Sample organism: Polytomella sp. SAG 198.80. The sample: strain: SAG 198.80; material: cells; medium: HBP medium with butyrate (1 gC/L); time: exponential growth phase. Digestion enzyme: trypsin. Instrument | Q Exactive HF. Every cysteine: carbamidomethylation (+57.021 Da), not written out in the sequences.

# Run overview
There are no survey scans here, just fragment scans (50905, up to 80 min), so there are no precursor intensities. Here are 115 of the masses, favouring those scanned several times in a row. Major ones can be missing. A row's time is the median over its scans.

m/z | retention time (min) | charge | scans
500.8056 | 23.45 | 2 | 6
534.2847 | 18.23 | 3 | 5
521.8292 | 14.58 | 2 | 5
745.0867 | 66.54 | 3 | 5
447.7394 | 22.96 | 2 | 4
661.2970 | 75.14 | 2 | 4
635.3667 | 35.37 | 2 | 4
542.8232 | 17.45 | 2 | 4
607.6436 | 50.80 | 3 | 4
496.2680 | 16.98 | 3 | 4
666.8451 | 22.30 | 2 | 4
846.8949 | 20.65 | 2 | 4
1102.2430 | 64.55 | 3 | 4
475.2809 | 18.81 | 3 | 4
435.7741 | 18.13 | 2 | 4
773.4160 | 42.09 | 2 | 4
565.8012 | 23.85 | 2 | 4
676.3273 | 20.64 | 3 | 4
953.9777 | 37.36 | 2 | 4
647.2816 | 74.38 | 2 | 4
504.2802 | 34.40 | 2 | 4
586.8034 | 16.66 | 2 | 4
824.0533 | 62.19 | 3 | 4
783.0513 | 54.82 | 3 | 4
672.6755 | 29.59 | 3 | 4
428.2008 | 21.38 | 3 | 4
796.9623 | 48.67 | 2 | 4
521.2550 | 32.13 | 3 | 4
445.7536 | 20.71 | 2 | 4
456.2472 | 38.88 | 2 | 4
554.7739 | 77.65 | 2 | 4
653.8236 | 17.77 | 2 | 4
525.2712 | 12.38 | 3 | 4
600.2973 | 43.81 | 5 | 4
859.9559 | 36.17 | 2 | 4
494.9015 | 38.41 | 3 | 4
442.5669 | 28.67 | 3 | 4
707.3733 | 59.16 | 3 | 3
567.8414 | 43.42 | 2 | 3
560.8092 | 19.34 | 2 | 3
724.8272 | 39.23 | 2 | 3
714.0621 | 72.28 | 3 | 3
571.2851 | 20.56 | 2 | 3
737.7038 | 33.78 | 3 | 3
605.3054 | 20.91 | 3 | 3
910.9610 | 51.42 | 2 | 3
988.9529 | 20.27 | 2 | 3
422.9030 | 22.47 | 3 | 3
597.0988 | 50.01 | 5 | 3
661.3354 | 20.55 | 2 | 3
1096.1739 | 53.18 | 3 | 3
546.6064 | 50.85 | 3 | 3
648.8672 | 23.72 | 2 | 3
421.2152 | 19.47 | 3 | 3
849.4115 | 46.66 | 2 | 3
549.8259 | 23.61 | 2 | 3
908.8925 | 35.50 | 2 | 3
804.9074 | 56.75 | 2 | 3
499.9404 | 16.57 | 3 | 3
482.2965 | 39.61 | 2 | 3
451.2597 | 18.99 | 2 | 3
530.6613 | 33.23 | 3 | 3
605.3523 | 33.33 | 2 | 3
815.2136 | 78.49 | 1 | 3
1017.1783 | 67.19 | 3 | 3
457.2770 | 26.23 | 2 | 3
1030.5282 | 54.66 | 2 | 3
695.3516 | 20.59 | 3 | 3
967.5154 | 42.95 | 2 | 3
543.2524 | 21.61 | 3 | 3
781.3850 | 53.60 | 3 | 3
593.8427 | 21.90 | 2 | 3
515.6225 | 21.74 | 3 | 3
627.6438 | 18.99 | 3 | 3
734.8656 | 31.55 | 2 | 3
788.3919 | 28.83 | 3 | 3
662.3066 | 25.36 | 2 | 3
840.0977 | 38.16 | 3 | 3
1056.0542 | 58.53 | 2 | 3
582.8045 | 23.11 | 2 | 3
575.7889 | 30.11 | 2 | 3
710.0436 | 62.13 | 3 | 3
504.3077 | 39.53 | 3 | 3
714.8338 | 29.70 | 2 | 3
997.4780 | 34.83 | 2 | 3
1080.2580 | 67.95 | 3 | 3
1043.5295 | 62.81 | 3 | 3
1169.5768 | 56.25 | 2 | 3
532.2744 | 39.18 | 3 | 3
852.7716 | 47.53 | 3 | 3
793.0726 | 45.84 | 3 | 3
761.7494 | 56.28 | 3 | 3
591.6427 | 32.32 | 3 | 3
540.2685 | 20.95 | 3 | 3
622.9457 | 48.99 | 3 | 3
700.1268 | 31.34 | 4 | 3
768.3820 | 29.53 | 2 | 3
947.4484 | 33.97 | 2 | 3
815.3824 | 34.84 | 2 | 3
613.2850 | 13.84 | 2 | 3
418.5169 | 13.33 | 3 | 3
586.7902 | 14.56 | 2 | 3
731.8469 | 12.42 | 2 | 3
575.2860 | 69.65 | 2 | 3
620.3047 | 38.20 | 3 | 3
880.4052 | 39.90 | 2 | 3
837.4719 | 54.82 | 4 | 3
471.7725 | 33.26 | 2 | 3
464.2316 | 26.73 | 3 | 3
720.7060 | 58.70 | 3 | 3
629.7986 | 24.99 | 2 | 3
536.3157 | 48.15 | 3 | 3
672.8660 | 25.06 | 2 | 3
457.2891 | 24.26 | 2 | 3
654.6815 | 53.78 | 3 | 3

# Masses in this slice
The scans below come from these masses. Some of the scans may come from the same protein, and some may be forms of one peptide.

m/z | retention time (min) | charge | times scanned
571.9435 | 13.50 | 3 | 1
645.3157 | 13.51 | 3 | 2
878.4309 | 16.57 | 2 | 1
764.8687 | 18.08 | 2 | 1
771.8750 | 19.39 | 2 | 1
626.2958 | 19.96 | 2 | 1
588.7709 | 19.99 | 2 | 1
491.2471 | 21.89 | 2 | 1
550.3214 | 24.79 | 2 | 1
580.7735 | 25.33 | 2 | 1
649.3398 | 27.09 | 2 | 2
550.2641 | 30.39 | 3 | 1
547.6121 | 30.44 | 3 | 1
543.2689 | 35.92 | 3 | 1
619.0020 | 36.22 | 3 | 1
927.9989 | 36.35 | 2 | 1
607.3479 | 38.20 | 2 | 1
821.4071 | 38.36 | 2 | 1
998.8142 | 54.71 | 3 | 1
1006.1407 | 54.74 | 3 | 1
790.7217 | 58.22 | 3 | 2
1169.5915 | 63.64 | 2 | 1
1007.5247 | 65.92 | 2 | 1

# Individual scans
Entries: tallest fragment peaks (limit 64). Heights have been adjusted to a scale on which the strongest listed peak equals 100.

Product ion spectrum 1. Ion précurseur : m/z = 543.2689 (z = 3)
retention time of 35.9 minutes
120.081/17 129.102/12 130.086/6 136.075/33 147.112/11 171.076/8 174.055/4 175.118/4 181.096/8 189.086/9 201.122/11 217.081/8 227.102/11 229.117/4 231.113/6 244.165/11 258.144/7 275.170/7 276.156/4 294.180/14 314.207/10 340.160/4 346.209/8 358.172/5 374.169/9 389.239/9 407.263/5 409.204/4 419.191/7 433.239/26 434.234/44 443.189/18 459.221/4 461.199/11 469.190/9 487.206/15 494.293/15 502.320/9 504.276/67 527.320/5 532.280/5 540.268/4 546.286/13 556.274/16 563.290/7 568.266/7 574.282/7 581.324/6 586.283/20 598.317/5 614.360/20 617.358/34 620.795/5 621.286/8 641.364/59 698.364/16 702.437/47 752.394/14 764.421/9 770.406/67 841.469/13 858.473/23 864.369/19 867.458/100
Best hit: N[Deamidated]NKEVYDFLASAGAK
P(correct): 0.65
Competing matches: NN[Deamidated]KEVYDFLASAGAK (prob. 0.35)
From: Aconitase/3-isopropylmalate dehydratase large subunit alpha/beta/alpha domain-containing protein (PPAR00522_LOCUS18566, A0A7S0YM73, Polytomella parva)
Labelled peaks under the best match:
147.112,y1
275.170,y3
346.209,y4
433.239,y5
504.276,y6
617.358,y7
764.421,y8
358.172,b3
487.206,b4
586.283,b5
864.369,b7
129.102,y1-H2O
130.086,y1-NH3
201.122,y2-NH3
258.144,y3-NH3
340.160,b3-H2O
171.076,b3-NH3^2
568.266,b5-H2O
459.221,a4
120.081,imm F
136.075,imm Y

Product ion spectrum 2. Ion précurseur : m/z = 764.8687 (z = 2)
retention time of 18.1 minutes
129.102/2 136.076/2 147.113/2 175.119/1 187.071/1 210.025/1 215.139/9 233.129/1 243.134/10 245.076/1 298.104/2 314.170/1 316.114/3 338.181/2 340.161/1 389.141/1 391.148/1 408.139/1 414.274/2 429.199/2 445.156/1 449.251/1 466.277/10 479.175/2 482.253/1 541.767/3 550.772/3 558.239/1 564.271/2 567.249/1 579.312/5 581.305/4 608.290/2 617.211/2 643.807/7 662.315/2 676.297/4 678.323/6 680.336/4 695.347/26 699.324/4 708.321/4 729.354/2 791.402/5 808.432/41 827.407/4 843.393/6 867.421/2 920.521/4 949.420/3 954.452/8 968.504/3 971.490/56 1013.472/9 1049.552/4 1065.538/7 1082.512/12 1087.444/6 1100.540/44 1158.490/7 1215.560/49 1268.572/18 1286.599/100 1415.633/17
Best hit: LEADEYLNDRYK
P(correct): 0.99
From: a variant or close relative of Aconitase/3-isopropylmalate dehydratase large subunit alpha/beta/alpha domain-containing protein (PPAR00522_LOCUS18566, A0A7S0YM73, Polytomella parva)
Labelled peaks:
147.113,y1
466.277,y3
581.305,y4
695.347,y5
808.432,y6
971.490,y7
1100.540,y8
550.772,y8^2
1215.560,y9
608.290,y9^2
1286.599,y10
643.807,y10^2
1415.633,y11
708.321,y11^2
243.134,b2
314.170,b3
429.199,b4
558.239,b5
129.102,y1-H2O
449.251,y3-NH3
564.271,y4-NH3
678.323,y5-NH3
791.402,y6-NH3
1082.512,y8-H2O
541.767,y8-H2O^2
699.324,y11-H2O^2
215.139,a2
187.071,int(AD)
245.076,int(DE)
298.104,int(EAD-H2O)
316.114,int(EAD)
408.139,int(DEY)
445.156,int(EADE)
479.175,int(ADEY)
136.076,imm Y

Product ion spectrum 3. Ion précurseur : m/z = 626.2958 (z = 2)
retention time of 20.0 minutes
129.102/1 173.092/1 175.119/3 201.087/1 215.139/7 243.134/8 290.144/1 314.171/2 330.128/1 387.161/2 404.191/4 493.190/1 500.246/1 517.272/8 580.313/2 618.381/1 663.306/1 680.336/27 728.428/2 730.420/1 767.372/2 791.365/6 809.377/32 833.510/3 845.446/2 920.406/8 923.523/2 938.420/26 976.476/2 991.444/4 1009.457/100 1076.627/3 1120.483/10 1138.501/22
Best hit: LEAEEYLNDR
P(correct): 0.99
From: Aconitase/3-isopropylmalate dehydratase large subunit alpha/beta/alpha domain-containing protein (PPAR00522_LOCUS18566, A0A7S0YM73, Polytomella parva)
Labelled peaks:
175.119,y1
290.144,y2
404.191,y3
517.272,y4
680.336,y5
809.377,y6
938.420,y7
1009.457,y8
1138.501,y9
243.134,b2
314.171,b3
387.161,y3-NH3
500.246,y4-NH3
663.306,y5-NH3
791.365,y6-H2O
920.406,y7-H2O
991.444,y8-H2O
1120.483,y9-H2O
215.139,a2
173.092,int(EA-CO)
201.087,int(EA)
330.128,int(EAE)
493.190,int(AEEY)

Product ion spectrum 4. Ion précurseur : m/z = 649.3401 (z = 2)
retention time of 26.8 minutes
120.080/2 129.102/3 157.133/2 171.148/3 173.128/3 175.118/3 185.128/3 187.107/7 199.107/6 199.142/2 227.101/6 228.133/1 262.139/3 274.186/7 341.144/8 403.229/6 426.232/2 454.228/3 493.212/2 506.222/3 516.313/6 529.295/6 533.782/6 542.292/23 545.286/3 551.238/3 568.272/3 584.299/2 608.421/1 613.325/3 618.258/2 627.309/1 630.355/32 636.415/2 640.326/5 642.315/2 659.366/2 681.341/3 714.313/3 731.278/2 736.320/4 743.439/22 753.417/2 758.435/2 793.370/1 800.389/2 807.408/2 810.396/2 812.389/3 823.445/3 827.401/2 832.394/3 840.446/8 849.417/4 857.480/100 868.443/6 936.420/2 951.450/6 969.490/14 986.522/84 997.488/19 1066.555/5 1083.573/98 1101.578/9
Best hit: DVPENLNIEVR
P(correct): 0.99
From: UDP-glucose 6-dehydrogenase (PPAR00522_LOCUS13861, A0A7S0YIZ8, Polytomella parva)
Labelled peaks:
175.118,y1
274.186,y2
403.229,y3
516.313,y4
630.355,y5
743.439,y6
857.480,y7
986.522,y8
1083.573,y9
542.292,y9^2
613.325,y5-NH3
969.490,y8-NH3
1066.555,y9-NH3
533.782,y9-NH3^2
187.107,a2
199.107,int(PE-CO)
227.101,int(PE)
228.133,int(NL)
341.144,int(PEN)
454.228,int(PENL)
568.272,int(PENLN)

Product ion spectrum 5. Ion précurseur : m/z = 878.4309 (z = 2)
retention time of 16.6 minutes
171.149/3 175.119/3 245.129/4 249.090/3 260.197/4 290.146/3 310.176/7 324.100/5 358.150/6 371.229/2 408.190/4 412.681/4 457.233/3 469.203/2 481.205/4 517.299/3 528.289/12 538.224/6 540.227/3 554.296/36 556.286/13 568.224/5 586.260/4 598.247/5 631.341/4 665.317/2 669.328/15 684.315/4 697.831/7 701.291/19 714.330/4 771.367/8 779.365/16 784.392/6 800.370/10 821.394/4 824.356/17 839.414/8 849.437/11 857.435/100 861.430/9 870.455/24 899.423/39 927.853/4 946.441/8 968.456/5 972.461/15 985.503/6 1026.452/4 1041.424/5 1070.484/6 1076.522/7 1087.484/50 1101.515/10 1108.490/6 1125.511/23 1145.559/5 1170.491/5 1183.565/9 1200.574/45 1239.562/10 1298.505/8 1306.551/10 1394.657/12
Best hit: VVYGHLDDPENQELK
P(correct): 0.99
From: Aconitase/3-isopropylmalate dehydratase large subunit alpha/beta/alpha domain-containing protein (PPAR00522_LOCUS18566, A0A7S0YM73, Polytomella parva)
Labelled peaks:
260.197,y2
517.299,y4
631.341,y5
857.435,y7
972.461,y8
1087.484,y9
1200.574,y10
669.328,y11^2
1394.657,y12
697.831,y12^2
779.365,y13^2
556.286,b5
784.392,b7
899.423,b8
1125.511,b10
1239.562,b11
684.315,b12^2
371.229,y3-H2O
171.149,a2
528.289,a5
358.150,int(YGH)
469.203,int(PENQ)
481.205,int(HLDD)
598.247,int(PENQE)

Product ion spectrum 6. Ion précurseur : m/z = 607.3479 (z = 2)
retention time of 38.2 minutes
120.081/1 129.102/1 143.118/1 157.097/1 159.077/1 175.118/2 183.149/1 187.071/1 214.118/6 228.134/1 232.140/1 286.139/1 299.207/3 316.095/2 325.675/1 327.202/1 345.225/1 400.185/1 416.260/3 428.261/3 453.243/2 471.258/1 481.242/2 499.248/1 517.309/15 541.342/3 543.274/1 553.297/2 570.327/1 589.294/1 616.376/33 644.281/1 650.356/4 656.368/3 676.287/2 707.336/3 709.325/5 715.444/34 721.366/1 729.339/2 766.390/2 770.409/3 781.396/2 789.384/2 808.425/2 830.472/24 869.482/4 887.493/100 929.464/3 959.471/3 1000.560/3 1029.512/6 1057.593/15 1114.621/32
Best hit: no confident match

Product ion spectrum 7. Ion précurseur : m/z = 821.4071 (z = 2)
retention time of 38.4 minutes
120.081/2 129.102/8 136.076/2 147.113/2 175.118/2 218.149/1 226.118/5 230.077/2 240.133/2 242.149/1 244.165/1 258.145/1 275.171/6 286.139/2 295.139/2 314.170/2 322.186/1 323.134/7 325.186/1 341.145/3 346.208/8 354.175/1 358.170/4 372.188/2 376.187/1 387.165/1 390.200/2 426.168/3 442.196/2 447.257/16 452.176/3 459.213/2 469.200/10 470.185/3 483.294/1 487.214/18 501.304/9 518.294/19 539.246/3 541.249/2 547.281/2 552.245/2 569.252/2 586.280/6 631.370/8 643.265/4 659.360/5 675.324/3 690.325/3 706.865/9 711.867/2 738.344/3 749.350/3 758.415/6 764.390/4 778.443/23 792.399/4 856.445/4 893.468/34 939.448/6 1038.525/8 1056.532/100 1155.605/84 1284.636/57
Best hit: NN[Deamidated]KEVYDFLATAGAK
P(correct): 0.85
Competing matches: N[Deamidated]NKEVYDFLATAGAK (prob. 0.10)
From: a variant or close relative of Aconitase/3-isopropylmalate dehydratase large subunit alpha/beta/alpha domain-containing protein (PPAR00522_LOCUS18566, A0A7S0YM73, Polytomella parva)
Labelled peaks under the best match:
147.113,y1
218.149,y2
275.171,y3
346.208,y4
447.257,y5
518.294,y6
631.370,y7
778.443,y8
893.468,y9
1056.532,y10
1155.605,y11
1284.636,y12
706.865,y13^2
764.390,y14^2
230.077,b2
358.170,b3
487.214,b4
586.280,b5
749.350,b6
129.102,y1-H2O
258.145,y3-NH3
1038.525,y10-H2O
341.145,b3-NH3
469.200,b4-H2O
470.185,b4-NH3
569.252,b5-NH3
675.324,b12-H2O^2
376.187,int(DFL)
426.168,int(YDF)
539.246,int(YDFL)
120.081,imm F
136.076,imm Y

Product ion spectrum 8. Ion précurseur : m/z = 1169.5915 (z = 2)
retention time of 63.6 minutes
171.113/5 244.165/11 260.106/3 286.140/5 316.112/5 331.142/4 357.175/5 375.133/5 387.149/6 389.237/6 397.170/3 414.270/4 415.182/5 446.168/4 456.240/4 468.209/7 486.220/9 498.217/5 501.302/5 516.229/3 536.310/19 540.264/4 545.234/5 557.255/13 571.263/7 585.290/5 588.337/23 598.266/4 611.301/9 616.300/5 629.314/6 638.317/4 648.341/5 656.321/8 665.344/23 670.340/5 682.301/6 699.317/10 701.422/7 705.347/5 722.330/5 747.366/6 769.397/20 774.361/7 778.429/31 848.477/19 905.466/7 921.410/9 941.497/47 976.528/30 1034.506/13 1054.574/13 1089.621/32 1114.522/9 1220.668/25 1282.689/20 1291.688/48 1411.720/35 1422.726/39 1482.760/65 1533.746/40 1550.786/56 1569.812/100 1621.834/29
Best hit: VAMQDATAQMAMLQFISSGLPK
P(correct): 0.90
From: Aconitase/3-isopropylmalate dehydratase large subunit alpha/beta/alpha domain-containing protein (PPAR00522_LOCUS18566, A0A7S0YM73, Polytomella parva)
Labelled peaks:
244.165,y2
414.270,y4
501.302,y5
588.337,y6
701.422,y7
848.477,y8
976.528,y9
1089.621,y10
1220.668,y11
1291.688,y12
1422.726,y13
1550.786,y14
1621.834,y15
171.113,b2
545.234,b5
1533.746,y14-NH3
598.266,b6-H2O
699.317,b7-H2O
331.142,int(AMQ)
375.133,int(MQD)
446.168,int(AMQD)

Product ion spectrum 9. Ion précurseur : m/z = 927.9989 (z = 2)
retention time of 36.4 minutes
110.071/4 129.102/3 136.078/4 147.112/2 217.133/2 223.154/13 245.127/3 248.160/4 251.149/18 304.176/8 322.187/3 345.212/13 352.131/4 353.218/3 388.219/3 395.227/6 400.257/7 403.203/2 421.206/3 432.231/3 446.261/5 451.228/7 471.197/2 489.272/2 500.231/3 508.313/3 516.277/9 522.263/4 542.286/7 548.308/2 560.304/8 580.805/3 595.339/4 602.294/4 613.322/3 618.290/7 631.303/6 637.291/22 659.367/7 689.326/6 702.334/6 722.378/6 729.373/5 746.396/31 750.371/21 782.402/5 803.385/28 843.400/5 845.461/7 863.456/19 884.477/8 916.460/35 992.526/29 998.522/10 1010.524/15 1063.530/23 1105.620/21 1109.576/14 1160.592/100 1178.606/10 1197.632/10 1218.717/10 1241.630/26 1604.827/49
Best hit: HLAEADIIFVSVNTPTK
P(correct): 0.99
From: UDP-glucose 6-dehydrogenase (PPAR00522_LOCUS13861, A0A7S0YIZ8, Polytomella parva)
Labelled peaks:
147.112,y1
248.160,y2
345.212,y3
446.261,y4
560.304,y5
659.367,y6
746.396,y7
845.461,y8
992.526,y9
1105.620,y10
1218.717,y11
1604.827,y15
251.149,b2
322.187,b3
451.228,b4
522.263,b5
637.291,b6
750.371,b7
863.456,b8
432.231,b8^2
1010.524,b9
1109.576,b10
129.102,y1-H2O
542.286,y5-H2O
729.373,y7-NH3
304.176,b3-H2O
1178.606,b11-H2O
223.154,a2
722.378,a7
110.071,imm H

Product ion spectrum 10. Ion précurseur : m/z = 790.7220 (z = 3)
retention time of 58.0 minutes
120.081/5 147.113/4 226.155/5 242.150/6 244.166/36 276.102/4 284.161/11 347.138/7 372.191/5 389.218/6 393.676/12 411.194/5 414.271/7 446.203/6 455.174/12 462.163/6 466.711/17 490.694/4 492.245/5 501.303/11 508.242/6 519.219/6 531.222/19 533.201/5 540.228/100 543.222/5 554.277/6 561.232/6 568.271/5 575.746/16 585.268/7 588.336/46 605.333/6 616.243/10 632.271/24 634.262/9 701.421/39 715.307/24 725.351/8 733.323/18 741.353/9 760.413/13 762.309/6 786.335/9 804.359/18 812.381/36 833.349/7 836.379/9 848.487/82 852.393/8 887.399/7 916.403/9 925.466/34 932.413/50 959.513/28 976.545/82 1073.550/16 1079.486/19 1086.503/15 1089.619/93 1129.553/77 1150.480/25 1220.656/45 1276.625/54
Compared with scan 8, the neutral mass is about 31.98 Da heavier. Recurring here: that scan's y4, y5, y6, y7, y8, y9, y10 and y11.
Best hit: VAM[Oxidation]QDATAQM[Oxidation]AMLQFISSGLPK
P(correct): 0.99
From: Aconitase/3-isopropylmalate dehydratase large subunit alpha/beta/alpha domain-containing protein (PPAR00522_LOCUS18566, A0A7S0YM73, Polytomella parva)
Labelled peaks:
147.113,y1
244.166,y2
414.271,y4
501.303,y5
588.336,y6
701.421,y7
848.487,y8
976.545,y9
1089.619,y10
1220.656,y11
446.203,b4
561.232,b5
632.271,b6
733.323,b7
804.359,b8
932.413,b9
1150.480,b11
226.155,y2-H2O
242.150,y5-H2O^2
959.513,y9-NH3
543.222,b5-H2O
568.271,b6-CH4SO
715.307,b7-H2O
786.335,b8-H2O
276.102,int(M[Oxidation]Q)
347.138,int(AM[Oxidation]Q)
389.218,int(LQF)
462.163,int(AM[Oxidation]QD)
120.081,imm F

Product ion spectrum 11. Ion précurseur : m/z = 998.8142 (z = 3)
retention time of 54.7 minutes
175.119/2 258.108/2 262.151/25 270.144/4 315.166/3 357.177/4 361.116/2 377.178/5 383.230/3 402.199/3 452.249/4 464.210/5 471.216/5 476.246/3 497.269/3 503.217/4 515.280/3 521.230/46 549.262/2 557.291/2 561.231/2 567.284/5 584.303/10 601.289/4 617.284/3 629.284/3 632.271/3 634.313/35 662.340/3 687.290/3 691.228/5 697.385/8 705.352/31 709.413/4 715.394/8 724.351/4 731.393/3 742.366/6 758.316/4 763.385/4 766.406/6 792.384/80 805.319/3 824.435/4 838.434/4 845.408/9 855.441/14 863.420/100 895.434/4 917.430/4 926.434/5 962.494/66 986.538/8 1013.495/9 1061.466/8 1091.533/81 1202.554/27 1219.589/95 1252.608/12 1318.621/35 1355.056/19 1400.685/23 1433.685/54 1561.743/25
Best hit: ISSINSISALCEASGADVQEVASAIGSDSR
P(correct): 0.99
From: UDP-glucose 6-dehydrogenase (PPAR00522_LOCUS13861, A0A7S0YIZ8, Polytomella parva)
Labelled peaks:
175.119,y1
262.151,y2
377.178,y3
464.210,y4
521.230,y5
634.313,y6
705.352,y7
792.384,y8
863.420,y9
962.494,y10
1091.533,y11
1219.589,y12
515.280,b5
715.394,b7
1433.685,b14
1561.743,b16
503.217,y5-H2O
617.284,y6-NH3
845.408,y9-H2O
1202.554,y12-NH3
601.289,y12-H2O^2
270.144,b3-H2O
383.230,b4-H2O
497.269,b5-H2O
584.303,b6-H2O
697.385,b7-H2O
258.108,int(QE)
315.166,int(SIN)
357.177,int(VQE)
361.116,int(CEA)
402.199,int(SSIN)

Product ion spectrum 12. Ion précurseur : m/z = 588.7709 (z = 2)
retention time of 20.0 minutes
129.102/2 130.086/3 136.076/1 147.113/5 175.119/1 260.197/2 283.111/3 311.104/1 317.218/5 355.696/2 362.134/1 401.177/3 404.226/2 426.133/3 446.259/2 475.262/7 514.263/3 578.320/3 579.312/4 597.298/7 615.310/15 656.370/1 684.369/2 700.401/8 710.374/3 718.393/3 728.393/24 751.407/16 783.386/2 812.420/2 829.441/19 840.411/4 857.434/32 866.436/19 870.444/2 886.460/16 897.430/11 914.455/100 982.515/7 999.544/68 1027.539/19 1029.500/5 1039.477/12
Best hit: M[Oxidation]YDYLAATGR
P(correct): 0.90
From: Aconitase/3-isopropylmalate dehydratase large subunit alpha/beta/alpha domain-containing protein (PPAR00522_LOCUS18566, A0A7S0YM73, Polytomella parva)
Labelled peaks:
175.119,y1
404.226,y4
475.262,y5
751.407,y7
866.436,y8
1029.500,y9
311.104,b2
426.133,b3
362.134,b3-CH4SO
283.111,a2
136.076,imm Y

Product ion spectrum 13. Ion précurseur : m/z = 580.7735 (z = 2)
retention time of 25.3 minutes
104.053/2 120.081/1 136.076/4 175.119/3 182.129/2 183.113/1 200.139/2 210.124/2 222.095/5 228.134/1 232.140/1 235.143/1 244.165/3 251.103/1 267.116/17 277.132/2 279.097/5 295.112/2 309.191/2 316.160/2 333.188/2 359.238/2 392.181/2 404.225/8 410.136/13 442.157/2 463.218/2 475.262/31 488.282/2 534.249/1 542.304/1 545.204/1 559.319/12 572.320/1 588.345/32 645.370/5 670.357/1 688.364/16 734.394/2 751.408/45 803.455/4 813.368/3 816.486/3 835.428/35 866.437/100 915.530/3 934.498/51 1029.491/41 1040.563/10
Compared with scan 12, the neutral mass is about 15.99 Da lighter. The peaks in common include scan 12's y1, y4, y5, y7, y8 and y9. Moved by the same mass: that scan's b2 to 295.112, b3 to 410.136.
Best hit: MYDYLAATGR
P(correct): 0.99
From: Aconitase/3-isopropylmalate dehydratase large subunit alpha/beta/alpha domain-containing protein (PPAR00522_LOCUS18566, A0A7S0YM73, Polytomella parva)
Labelled peaks:
175.119,y1
232.140,y2
333.188,y3
404.225,y4
475.262,y5
588.345,y6
751.408,y7
866.437,y8
1029.491,y9
295.112,b2
410.136,b3
316.160,y3-NH3
267.116,a2
251.103,int(YD-CO)
279.097,int(YD)
392.181,int(DYL)
442.157,int(YDY)
463.218,int(DYLA)
104.053,imm M
136.076,imm Y

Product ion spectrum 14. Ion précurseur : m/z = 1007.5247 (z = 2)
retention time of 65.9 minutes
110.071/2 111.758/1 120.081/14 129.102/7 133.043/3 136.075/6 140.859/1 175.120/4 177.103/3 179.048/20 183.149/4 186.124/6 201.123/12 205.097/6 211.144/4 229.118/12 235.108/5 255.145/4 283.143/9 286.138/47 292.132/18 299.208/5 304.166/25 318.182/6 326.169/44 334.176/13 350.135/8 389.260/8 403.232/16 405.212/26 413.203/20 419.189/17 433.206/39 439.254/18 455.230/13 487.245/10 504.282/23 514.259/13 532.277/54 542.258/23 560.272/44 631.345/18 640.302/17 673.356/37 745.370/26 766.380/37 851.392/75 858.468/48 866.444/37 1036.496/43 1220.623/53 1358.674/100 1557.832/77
Best hit: DIGFVVYALGKPLDSFIC
P(correct): 0.99
From: UDP-glucose 6-dehydrogenase (PPAR00522_LOCUS13861, A0A7S0YIZ8, Polytomella parva)
Labelled peaks:
179.048,y1
292.132,y2
851.392,y7
1036.496,y9
1220.623,y11
229.118,b2
286.138,b3
433.206,b4
532.277,b5
631.345,b6
514.259,b5-H2O
1557.832,b15-H2O
201.123,a2
405.212,a4
504.282,a5
177.103,int(GF-CO)
183.149,int(PL-CO)
186.124,int(GK)
205.097,int(GF)
211.144,int(PL)
235.108,int(YA)
299.208,int(LGK)
304.166,int(GFV)
318.182,int(IGF)
326.169,int(PLD)
334.176,int(VYA)
350.135,int(DSF)
403.232,int(GFVV)
413.203,int(PLDS)
560.272,int(PLDSF)
673.356,int(PLDSFI)
120.081,imm F
133.043,imm C(cam)
136.075,imm Y

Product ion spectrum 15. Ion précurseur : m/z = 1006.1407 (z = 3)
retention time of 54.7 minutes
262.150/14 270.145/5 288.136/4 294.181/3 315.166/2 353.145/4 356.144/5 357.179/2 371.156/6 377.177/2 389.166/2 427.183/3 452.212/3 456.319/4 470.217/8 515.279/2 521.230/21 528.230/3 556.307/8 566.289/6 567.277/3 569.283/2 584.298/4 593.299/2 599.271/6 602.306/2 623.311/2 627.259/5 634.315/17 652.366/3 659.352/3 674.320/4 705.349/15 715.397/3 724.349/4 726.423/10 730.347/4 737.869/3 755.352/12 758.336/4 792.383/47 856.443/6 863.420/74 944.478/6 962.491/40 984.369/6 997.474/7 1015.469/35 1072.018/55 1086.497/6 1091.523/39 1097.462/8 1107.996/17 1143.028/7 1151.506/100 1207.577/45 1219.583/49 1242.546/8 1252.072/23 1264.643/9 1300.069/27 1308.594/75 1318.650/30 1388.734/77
Relative to scan 11, this peptide measures about 21.98 Da heavier. Shared peaks include scan 11's y5, y6, y7, y8, y9, y10, y11 and y12.
Best hit: ISSINSISALCEASGADVQEVASAIGSDSR, carrying a sodium ion in place of a proton (+21.982 Da) at an undetermined site
P(correct): 0.90
From: UDP-glucose 6-dehydrogenase (PPAR00522_LOCUS13861, A0A7S0YIZ8, Polytomella parva)
Labelled peaks:
262.150,y2
377.177,y3
521.230,y5
634.315,y6
705.349,y7
792.383,y8
863.420,y9
962.491,y10
1091.523,y11
1219.583,y12
1318.650,y13
1107.996,y22^2
1151.506,y23^2
1308.594,y26^2
515.279,b5
602.306,b6
715.397,b7
944.478,y10-H2O
1242.546,y25-H2O^2
1300.069,y26-NH3^2
270.145,b3-H2O
584.298,b6-H2O
856.443,b9-NH3
315.166,int(SIN)
357.179,int(VQE)

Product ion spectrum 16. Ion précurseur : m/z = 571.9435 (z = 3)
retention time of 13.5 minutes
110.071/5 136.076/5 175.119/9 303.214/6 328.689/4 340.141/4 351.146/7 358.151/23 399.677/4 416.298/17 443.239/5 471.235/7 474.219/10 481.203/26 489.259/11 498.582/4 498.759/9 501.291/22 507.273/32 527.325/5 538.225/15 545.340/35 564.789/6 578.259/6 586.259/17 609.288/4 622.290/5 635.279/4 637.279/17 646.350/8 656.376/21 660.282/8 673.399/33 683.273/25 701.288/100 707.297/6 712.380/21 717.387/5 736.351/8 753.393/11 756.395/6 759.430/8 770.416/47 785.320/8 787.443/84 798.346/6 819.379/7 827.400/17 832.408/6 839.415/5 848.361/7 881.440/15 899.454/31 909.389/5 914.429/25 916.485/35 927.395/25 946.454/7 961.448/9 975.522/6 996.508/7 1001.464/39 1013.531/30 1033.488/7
Best hit: YGHLDDPENQELKR
P(correct): 0.99
From: Aconitase/3-isopropylmalate dehydratase large subunit alpha/beta/alpha domain-containing protein (PPAR00522_LOCUS18566, A0A7S0YM73, Polytomella parva)
Labelled peaks:
175.119,y1
303.214,y2
416.298,y3
545.340,y4
673.399,y5
787.443,y6
916.485,y7
1013.531,y8
507.273,y8^2
564.789,y9^2
498.582,y12^3
358.151,b3
471.235,b4
586.259,b5
701.288,b6
351.146,b6^2
798.346,b7
399.677,b7^2
527.325,y4-H2O
656.376,y5-NH3
328.689,y5-NH3^2
770.416,y6-NH3
899.454,y7-NH3
996.508,y8-NH3
498.759,y8-NH3^2
340.141,b3-H2O
683.273,b6-H2O
443.239,a4
481.203,int(HLDD)
110.071,imm H
136.076,imm Y

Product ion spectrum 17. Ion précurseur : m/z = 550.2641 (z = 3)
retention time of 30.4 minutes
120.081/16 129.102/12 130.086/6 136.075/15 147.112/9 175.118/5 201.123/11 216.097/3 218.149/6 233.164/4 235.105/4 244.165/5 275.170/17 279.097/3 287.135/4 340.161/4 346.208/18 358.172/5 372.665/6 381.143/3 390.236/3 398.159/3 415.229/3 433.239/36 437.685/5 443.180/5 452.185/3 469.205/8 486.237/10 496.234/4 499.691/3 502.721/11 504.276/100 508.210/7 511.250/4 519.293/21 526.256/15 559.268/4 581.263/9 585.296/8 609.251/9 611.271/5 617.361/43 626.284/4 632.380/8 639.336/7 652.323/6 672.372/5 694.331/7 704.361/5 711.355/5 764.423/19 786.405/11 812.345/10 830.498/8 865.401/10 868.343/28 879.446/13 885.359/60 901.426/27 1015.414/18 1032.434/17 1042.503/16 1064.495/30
Best hit: NNKEVYDFLASAGAK and a sodium ion in place of a proton (+21.982 Da), position not fixed by the fragments
P(correct): 0.90
From: Aconitase/3-isopropylmalate dehydratase large subunit alpha/beta/alpha domain-containing protein (PPAR00522_LOCUS18566, A0A7S0YM73, Polytomella parva)
Labelled peaks:
147.112,y1
218.149,y2
275.170,y3
346.208,y4
433.239,y5
504.276,y6
617.361,y7
764.423,y8
1064.495,y10
585.296,b5
885.359,b7
1032.434,b8
129.102,y1-H2O
130.086,y1-NH3
201.123,y2-NH3
415.229,y5-H2O
340.161,b3-NH3
469.205,b4-NH3
235.105,b4-NH3^2
868.343,b7-NH3
1015.414,b8-NH3
508.210,b8-NH3^2
216.097,int(SAG)
287.135,int(ASAG)
120.081,imm F
136.075,imm Y

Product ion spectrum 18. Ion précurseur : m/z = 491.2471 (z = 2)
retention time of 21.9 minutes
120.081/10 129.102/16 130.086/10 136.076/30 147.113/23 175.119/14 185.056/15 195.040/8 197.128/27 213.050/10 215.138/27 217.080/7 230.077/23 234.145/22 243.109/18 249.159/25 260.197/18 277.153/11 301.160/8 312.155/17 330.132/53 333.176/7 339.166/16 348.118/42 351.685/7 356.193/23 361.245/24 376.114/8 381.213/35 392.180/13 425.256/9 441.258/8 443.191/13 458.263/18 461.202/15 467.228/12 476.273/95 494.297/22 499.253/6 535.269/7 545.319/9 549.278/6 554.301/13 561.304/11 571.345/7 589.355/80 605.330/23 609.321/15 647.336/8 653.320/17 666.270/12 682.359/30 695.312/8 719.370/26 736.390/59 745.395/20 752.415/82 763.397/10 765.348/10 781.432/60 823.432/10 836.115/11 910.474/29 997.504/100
Best hit: DNYLDTIK
P(correct): 0.99
From: UDP-glucose 6-dehydrogenase (PPAR00522_LOCUS13861, A0A7S0YIZ8, Polytomella parva)
Labelled peaks:
147.113,y1
260.197,y2
361.245,y3
476.273,y4
589.355,y5
752.415,y6
230.077,b2
129.102,y1-H2O
130.086,y1-NH3
458.263,y4-H2O
571.345,y5-H2O
213.050,b2-NH3
376.114,b3-NH3
392.180,int(YLD)
136.076,imm Y

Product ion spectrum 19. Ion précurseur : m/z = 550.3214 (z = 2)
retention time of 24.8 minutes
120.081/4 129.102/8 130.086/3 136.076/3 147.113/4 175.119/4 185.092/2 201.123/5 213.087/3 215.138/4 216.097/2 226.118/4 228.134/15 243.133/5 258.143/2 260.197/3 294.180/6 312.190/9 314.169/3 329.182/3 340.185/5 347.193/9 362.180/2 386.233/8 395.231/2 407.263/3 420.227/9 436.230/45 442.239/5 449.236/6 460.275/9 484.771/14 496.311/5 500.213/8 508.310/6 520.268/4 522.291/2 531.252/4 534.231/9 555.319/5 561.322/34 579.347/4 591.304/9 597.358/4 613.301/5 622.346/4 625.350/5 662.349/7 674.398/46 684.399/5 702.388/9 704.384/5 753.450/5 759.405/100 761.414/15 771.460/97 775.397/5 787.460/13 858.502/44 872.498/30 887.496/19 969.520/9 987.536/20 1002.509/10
Best hit: LNTPLTLAEK
P(correct): 0.99
From: Aconitase/3-isopropylmalate dehydratase large subunit alpha/beta/alpha domain-containing protein (PPAR00522_LOCUS18566, A0A7S0YM73, Polytomella parva)
Labelled peaks:
147.113,y1
347.193,y3
460.275,y4
561.322,y5
771.460,y7
386.233,y7^2
872.498,y8
228.134,b2
329.182,b3
753.450,b7
129.102,y1-H2O
130.086,y1-NH3
258.143,y2-H2O
969.520,y9-NH3
484.771,y9-H2O^2
522.291,b5-NH3
294.180,int(TPL-H2O)
312.190,int(TPL)
314.169,int(LAE)
496.311,int(PLTLA)
625.350,int(PLTLAE)

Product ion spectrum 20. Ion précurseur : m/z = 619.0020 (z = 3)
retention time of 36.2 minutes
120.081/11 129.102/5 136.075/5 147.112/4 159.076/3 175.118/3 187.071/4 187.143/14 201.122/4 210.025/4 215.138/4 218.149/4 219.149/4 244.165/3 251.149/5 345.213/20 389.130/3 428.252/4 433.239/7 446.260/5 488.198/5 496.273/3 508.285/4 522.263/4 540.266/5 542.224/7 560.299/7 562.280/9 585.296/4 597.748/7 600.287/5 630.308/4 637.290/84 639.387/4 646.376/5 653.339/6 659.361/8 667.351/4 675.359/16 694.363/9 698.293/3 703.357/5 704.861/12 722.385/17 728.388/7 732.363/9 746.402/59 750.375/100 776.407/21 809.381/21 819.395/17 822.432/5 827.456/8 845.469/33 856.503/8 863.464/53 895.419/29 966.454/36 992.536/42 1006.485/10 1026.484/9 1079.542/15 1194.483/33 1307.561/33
Same neutral mass as scan 9, in a different charge state and at about the same time. Recurring here: scan 9's y1, y3, y4, y5, y6, y7, y8 and y9.
Best hit: HLAEADIIFVSVNTPTK
P(correct): 0.99
From: UDP-glucose 6-dehydrogenase (PPAR00522_LOCUS13861, A0A7S0YIZ8, Polytomella parva)
Labelled peaks:
147.112,y1
345.213,y3
446.260,y4
560.299,y5
659.361,y6
746.402,y7
845.469,y8
992.536,y9
251.149,b2
522.263,b5
637.290,b6
750.375,b7
863.464,b8
129.102,y1-H2O
428.252,y4-H2O
728.388,y7-H2O
827.456,y8-H2O
732.363,b7-H2O
722.385,a7
159.076,int(AD-CO)
187.071,int(AD)
120.081,imm F

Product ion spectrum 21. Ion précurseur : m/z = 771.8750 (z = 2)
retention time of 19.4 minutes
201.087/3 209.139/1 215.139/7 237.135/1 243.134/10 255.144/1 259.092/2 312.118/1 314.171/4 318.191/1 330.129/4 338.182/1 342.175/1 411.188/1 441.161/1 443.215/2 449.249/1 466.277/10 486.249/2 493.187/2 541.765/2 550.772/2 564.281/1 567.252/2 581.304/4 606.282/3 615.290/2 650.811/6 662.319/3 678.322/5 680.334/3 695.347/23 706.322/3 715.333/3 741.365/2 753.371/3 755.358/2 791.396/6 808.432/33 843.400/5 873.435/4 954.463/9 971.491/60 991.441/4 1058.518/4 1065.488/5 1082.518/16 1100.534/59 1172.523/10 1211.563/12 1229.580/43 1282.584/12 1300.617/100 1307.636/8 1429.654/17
Compared with scan 3, the neutral mass is about 291.16 Da heavier. The peaks in common include that scan's b2 and b3. Shifted by that mass: scan 3's y1 to 466.277 (y3 here), y2 to 581.304 (y4 here), y3 to 695.347 (y5 here), y4 to 808.432 (y6 here), y5 to 971.491 (y7 here).
Best hit: LEAEEYLNDRYK
P(correct): 0.99
From: Aconitase/3-isopropylmalate dehydratase large subunit alpha/beta/alpha domain-containing protein (PPAR00522_LOCUS18566, A0A7S0YM73, Polytomella parva)
Labelled peaks:
466.277,y3
581.304,y4
695.347,y5
808.432,y6
971.491,y7
486.249,y7^2
1100.534,y8
550.772,y8^2
1229.580,y9
615.290,y9^2
1300.617,y10
650.811,y10^2
1429.654,y11
715.333,y11^2
243.134,b2
314.171,b3
443.215,b4
449.249,y3-NH3
564.281,y4-NH3
678.322,y5-NH3
954.463,y7-NH3
1082.518,y8-H2O
541.765,y8-H2O^2
1211.563,y9-H2O
606.282,y9-H2O^2
706.322,y11-H2O^2
215.139,a2
201.087,int(EA)
259.092,int(EE)
312.118,int(EAE-H2O)
330.129,int(EAE)

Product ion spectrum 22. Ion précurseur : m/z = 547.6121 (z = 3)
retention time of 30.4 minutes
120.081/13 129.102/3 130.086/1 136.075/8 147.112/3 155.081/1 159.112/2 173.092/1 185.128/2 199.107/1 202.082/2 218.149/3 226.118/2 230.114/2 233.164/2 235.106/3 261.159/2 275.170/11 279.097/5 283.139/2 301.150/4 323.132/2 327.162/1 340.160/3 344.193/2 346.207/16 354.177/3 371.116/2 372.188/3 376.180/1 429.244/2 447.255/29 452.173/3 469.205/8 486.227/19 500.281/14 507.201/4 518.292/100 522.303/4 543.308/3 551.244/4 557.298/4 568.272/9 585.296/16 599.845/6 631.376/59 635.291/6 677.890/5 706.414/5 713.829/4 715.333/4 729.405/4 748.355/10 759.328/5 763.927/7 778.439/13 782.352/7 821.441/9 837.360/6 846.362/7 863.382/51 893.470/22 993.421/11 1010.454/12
Relative to scan 7, this peptide measures about 0.99 Da lighter. The peaks in common include scan 7's y2, y3, y4, y5, y6, y7, y8 and y9. Shifted by that mass: scan 7's b4 to 486.227, b5 to 585.296, b6 to 748.355.
Best hit: NNKEVYDFLATAGAK
P(correct): 0.98
From: a variant or close relative of Aconitase/3-isopropylmalate dehydratase large subunit alpha/beta/alpha domain-containing protein (PPAR00522_LOCUS18566, A0A7S0YM73, Polytomella parva)
Labelled peaks:
147.112,y1
218.149,y2
275.170,y3
346.207,y4
447.255,y5
518.292,y6
631.376,y7
778.439,y8
893.470,y9
486.227,b4
585.296,b5
748.355,b6
863.382,b7
1010.454,b8
129.102,y1-H2O
130.086,y1-NH3
429.244,y5-H2O
500.281,y6-H2O
340.160,b3-NH3
469.205,b4-NH3
235.106,b4-NH3^2
568.272,b5-NH3
846.362,b7-NH3
993.421,b8-NH3
155.081,int(AT-H2O)
173.092,int(AT)
185.128,int(LA)
230.114,int(TAG)
233.164,int(FL-CO)
261.159,int(FL)
279.097,int(YD)
301.150,int(ATAG)
354.177,int(NKE-H2O)
372.188,int(NKE)
120.081,imm F
136.075,imm Y

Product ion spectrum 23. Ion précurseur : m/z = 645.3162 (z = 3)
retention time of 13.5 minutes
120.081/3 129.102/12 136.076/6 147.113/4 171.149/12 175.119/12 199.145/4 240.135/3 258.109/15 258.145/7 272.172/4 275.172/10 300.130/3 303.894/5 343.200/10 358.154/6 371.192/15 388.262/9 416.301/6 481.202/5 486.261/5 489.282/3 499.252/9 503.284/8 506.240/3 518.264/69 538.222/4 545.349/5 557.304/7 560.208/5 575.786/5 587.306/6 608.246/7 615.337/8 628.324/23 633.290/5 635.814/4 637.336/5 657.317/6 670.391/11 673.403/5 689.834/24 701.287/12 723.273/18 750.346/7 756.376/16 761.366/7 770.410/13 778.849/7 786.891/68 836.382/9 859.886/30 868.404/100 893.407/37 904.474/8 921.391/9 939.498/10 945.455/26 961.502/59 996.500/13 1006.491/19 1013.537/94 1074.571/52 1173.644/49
Against scan 16, the neutral mass is about 220.12 Da heavier. Shared peaks include that scan's y1, y3, y4, y5 and y8.
Best hit: VVYGHLDDPENQELKR and a sodium ion in place of a proton (+21.982 Da), position not fixed by the fragments
P(correct): 0.90
From: Aconitase/3-isopropylmalate dehydratase large subunit alpha/beta/alpha domain-containing protein (PPAR00522_LOCUS18566, A0A7S0YM73, Polytomella parva)
Labelled peaks:
175.119,y1
416.301,y3
545.349,y4
673.403,y5
1013.537,y8
575.786,y9^2
633.290,y10^2
689.834,y11^2
868.404,y14^2
199.145,b2
770.410,y6-NH3
996.500,y8-NH3
859.886,y14-NH3^2
171.149,a2
358.154,int(YGH)
371.192,int(QEL)
136.076,imm Y

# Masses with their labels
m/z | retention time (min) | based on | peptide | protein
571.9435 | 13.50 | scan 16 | YGHLDDPENQELKR | Aconitase/3-isopropylmalate dehydratase large subunit alpha/beta/alpha domain-containing protein (A0A7S0YM73)
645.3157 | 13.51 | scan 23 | VVYGHLDDPENQELKR, carrying a sodium ion in place of a proton (+21.982 Da) at an undetermined site | Aconitase/3-isopropylmalate dehydratase large subunit alpha/beta/alpha domain-containing protein (A0A7S0YM73)
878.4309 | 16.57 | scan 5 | VVYGHLDDPENQELK | Aconitase/3-isopropylmalate dehydratase large subunit alpha/beta/alpha domain-containing protein (A0A7S0YM73)
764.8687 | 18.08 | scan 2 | LEADEYLNDRYK | a variant or close relative of Aconitase/3-isopropylmalate dehydratase large subunit alpha/beta/alpha domain-containing protein (A0A7S0YM73)
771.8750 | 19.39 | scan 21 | LEAEEYLNDRYK | Aconitase/3-isopropylmalate dehydratase large subunit alpha/beta/alpha domain-containing protein (A0A7S0YM73)
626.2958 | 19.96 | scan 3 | LEAEEYLNDR | Aconitase/3-isopropylmalate dehydratase large subunit alpha/beta/alpha domain-containing protein (A0A7S0YM73)
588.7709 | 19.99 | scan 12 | M[Oxidation]YDYLAATGR | Aconitase/3-isopropylmalate dehydratase large subunit alpha/beta/alpha domain-containing protein (A0A7S0YM73)
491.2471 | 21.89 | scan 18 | DNYLDTIK | UDP-glucose 6-dehydrogenase (A0A7S0YIZ8)
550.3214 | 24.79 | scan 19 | LNTPLTLAEK | Aconitase/3-isopropylmalate dehydratase large subunit alpha/beta/alpha domain-containing protein (A0A7S0YM73)
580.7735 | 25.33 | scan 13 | MYDYLAATGR | Aconitase/3-isopropylmalate dehydratase large subunit alpha/beta/alpha domain-containing protein (A0A7S0YM73)
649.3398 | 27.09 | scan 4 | DVPENLNIEVR | UDP-glucose 6-dehydrogenase (A0A7S0YIZ8)
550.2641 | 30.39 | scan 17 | NNKEVYDFLASAGAK with a sodium ion in place of a proton (+21.982 Da); the site is not settled | Aconitase/3-isopropylmalate dehydratase large subunit alpha/beta/alpha domain-containing protein (A0A7S0YM73)
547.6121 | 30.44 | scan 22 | NNKEVYDFLATAGAK | a variant or close relative of Aconitase/3-isopropylmalate dehydratase large subunit alpha/beta/alpha domain-containing protein (A0A7S0YM73)
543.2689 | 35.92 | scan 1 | N[Deamidated]NKEVYDFLASAGAK (site uncertain) | Aconitase/3-isopropylmalate dehydratase large subunit alpha/beta/alpha domain-containing protein (A0A7S0YM73)
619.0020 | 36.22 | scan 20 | HLAEADIIFVSVNTPTK | UDP-glucose 6-dehydrogenase (A0A7S0YIZ8)
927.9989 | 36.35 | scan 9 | HLAEADIIFVSVNTPTK | UDP-glucose 6-dehydrogenase (A0A7S0YIZ8)
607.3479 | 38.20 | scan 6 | no label | -
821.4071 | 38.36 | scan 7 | NN[Deamidated]KEVYDFLATAGAK (site uncertain) | a variant or close relative of Aconitase/3-isopropylmalate dehydratase large subunit alpha/beta/alpha domain-containing protein (A0A7S0YM73)
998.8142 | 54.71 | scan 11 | ISSINSISALCEASGADVQEVASAIGSDSR | UDP-glucose 6-dehydrogenase (A0A7S0YIZ8)
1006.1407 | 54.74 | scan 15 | ISSINSISALCEASGADVQEVASAIGSDSR, carrying a sodium ion in place of a proton (+21.982 Da) at an undetermined site | UDP-glucose 6-dehydrogenase (A0A7S0YIZ8)
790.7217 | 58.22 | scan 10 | VAM[Oxidation]QDATAQM[Oxidation]AMLQFISSGLPK | Aconitase/3-isopropylmalate dehydratase large subunit alpha/beta/alpha domain-containing protein (A0A7S0YM73)
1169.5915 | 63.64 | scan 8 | VAMQDATAQMAMLQFISSGLPK | Aconitase/3-isopropylmalate dehydratase large subunit alpha/beta/alpha domain-containing protein (A0A7S0YM73)
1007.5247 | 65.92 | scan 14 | DIGFVVYALGKPLDSFIC | UDP-glucose 6-dehydrogenase (A0A7S0YIZ8)

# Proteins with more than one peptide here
- Scans 1, 2, 3, 5, 7, 8, 10, 12, 13, 16, 17, 19, 21, 22 and 23: 11 peptides of Aconitase/3-isopropylmalate dehydratase large subunit alpha/beta/alpha domain-containing protein (PPAR00522_LOCUS18566, A0A7S0YM73, Polytomella parva) or of its close relatives.
- Scans 4, 9, 11, 14, 15, 18 and 20: 5 peptides of UDP-glucose 6-dehydrogenase (PPAR00522_LOCUS13861, A0A7S0YIZ8, Polytomella parva). These scans cover residues 74-90, 228-257, 394-412 and 458-475 of its 475 residues.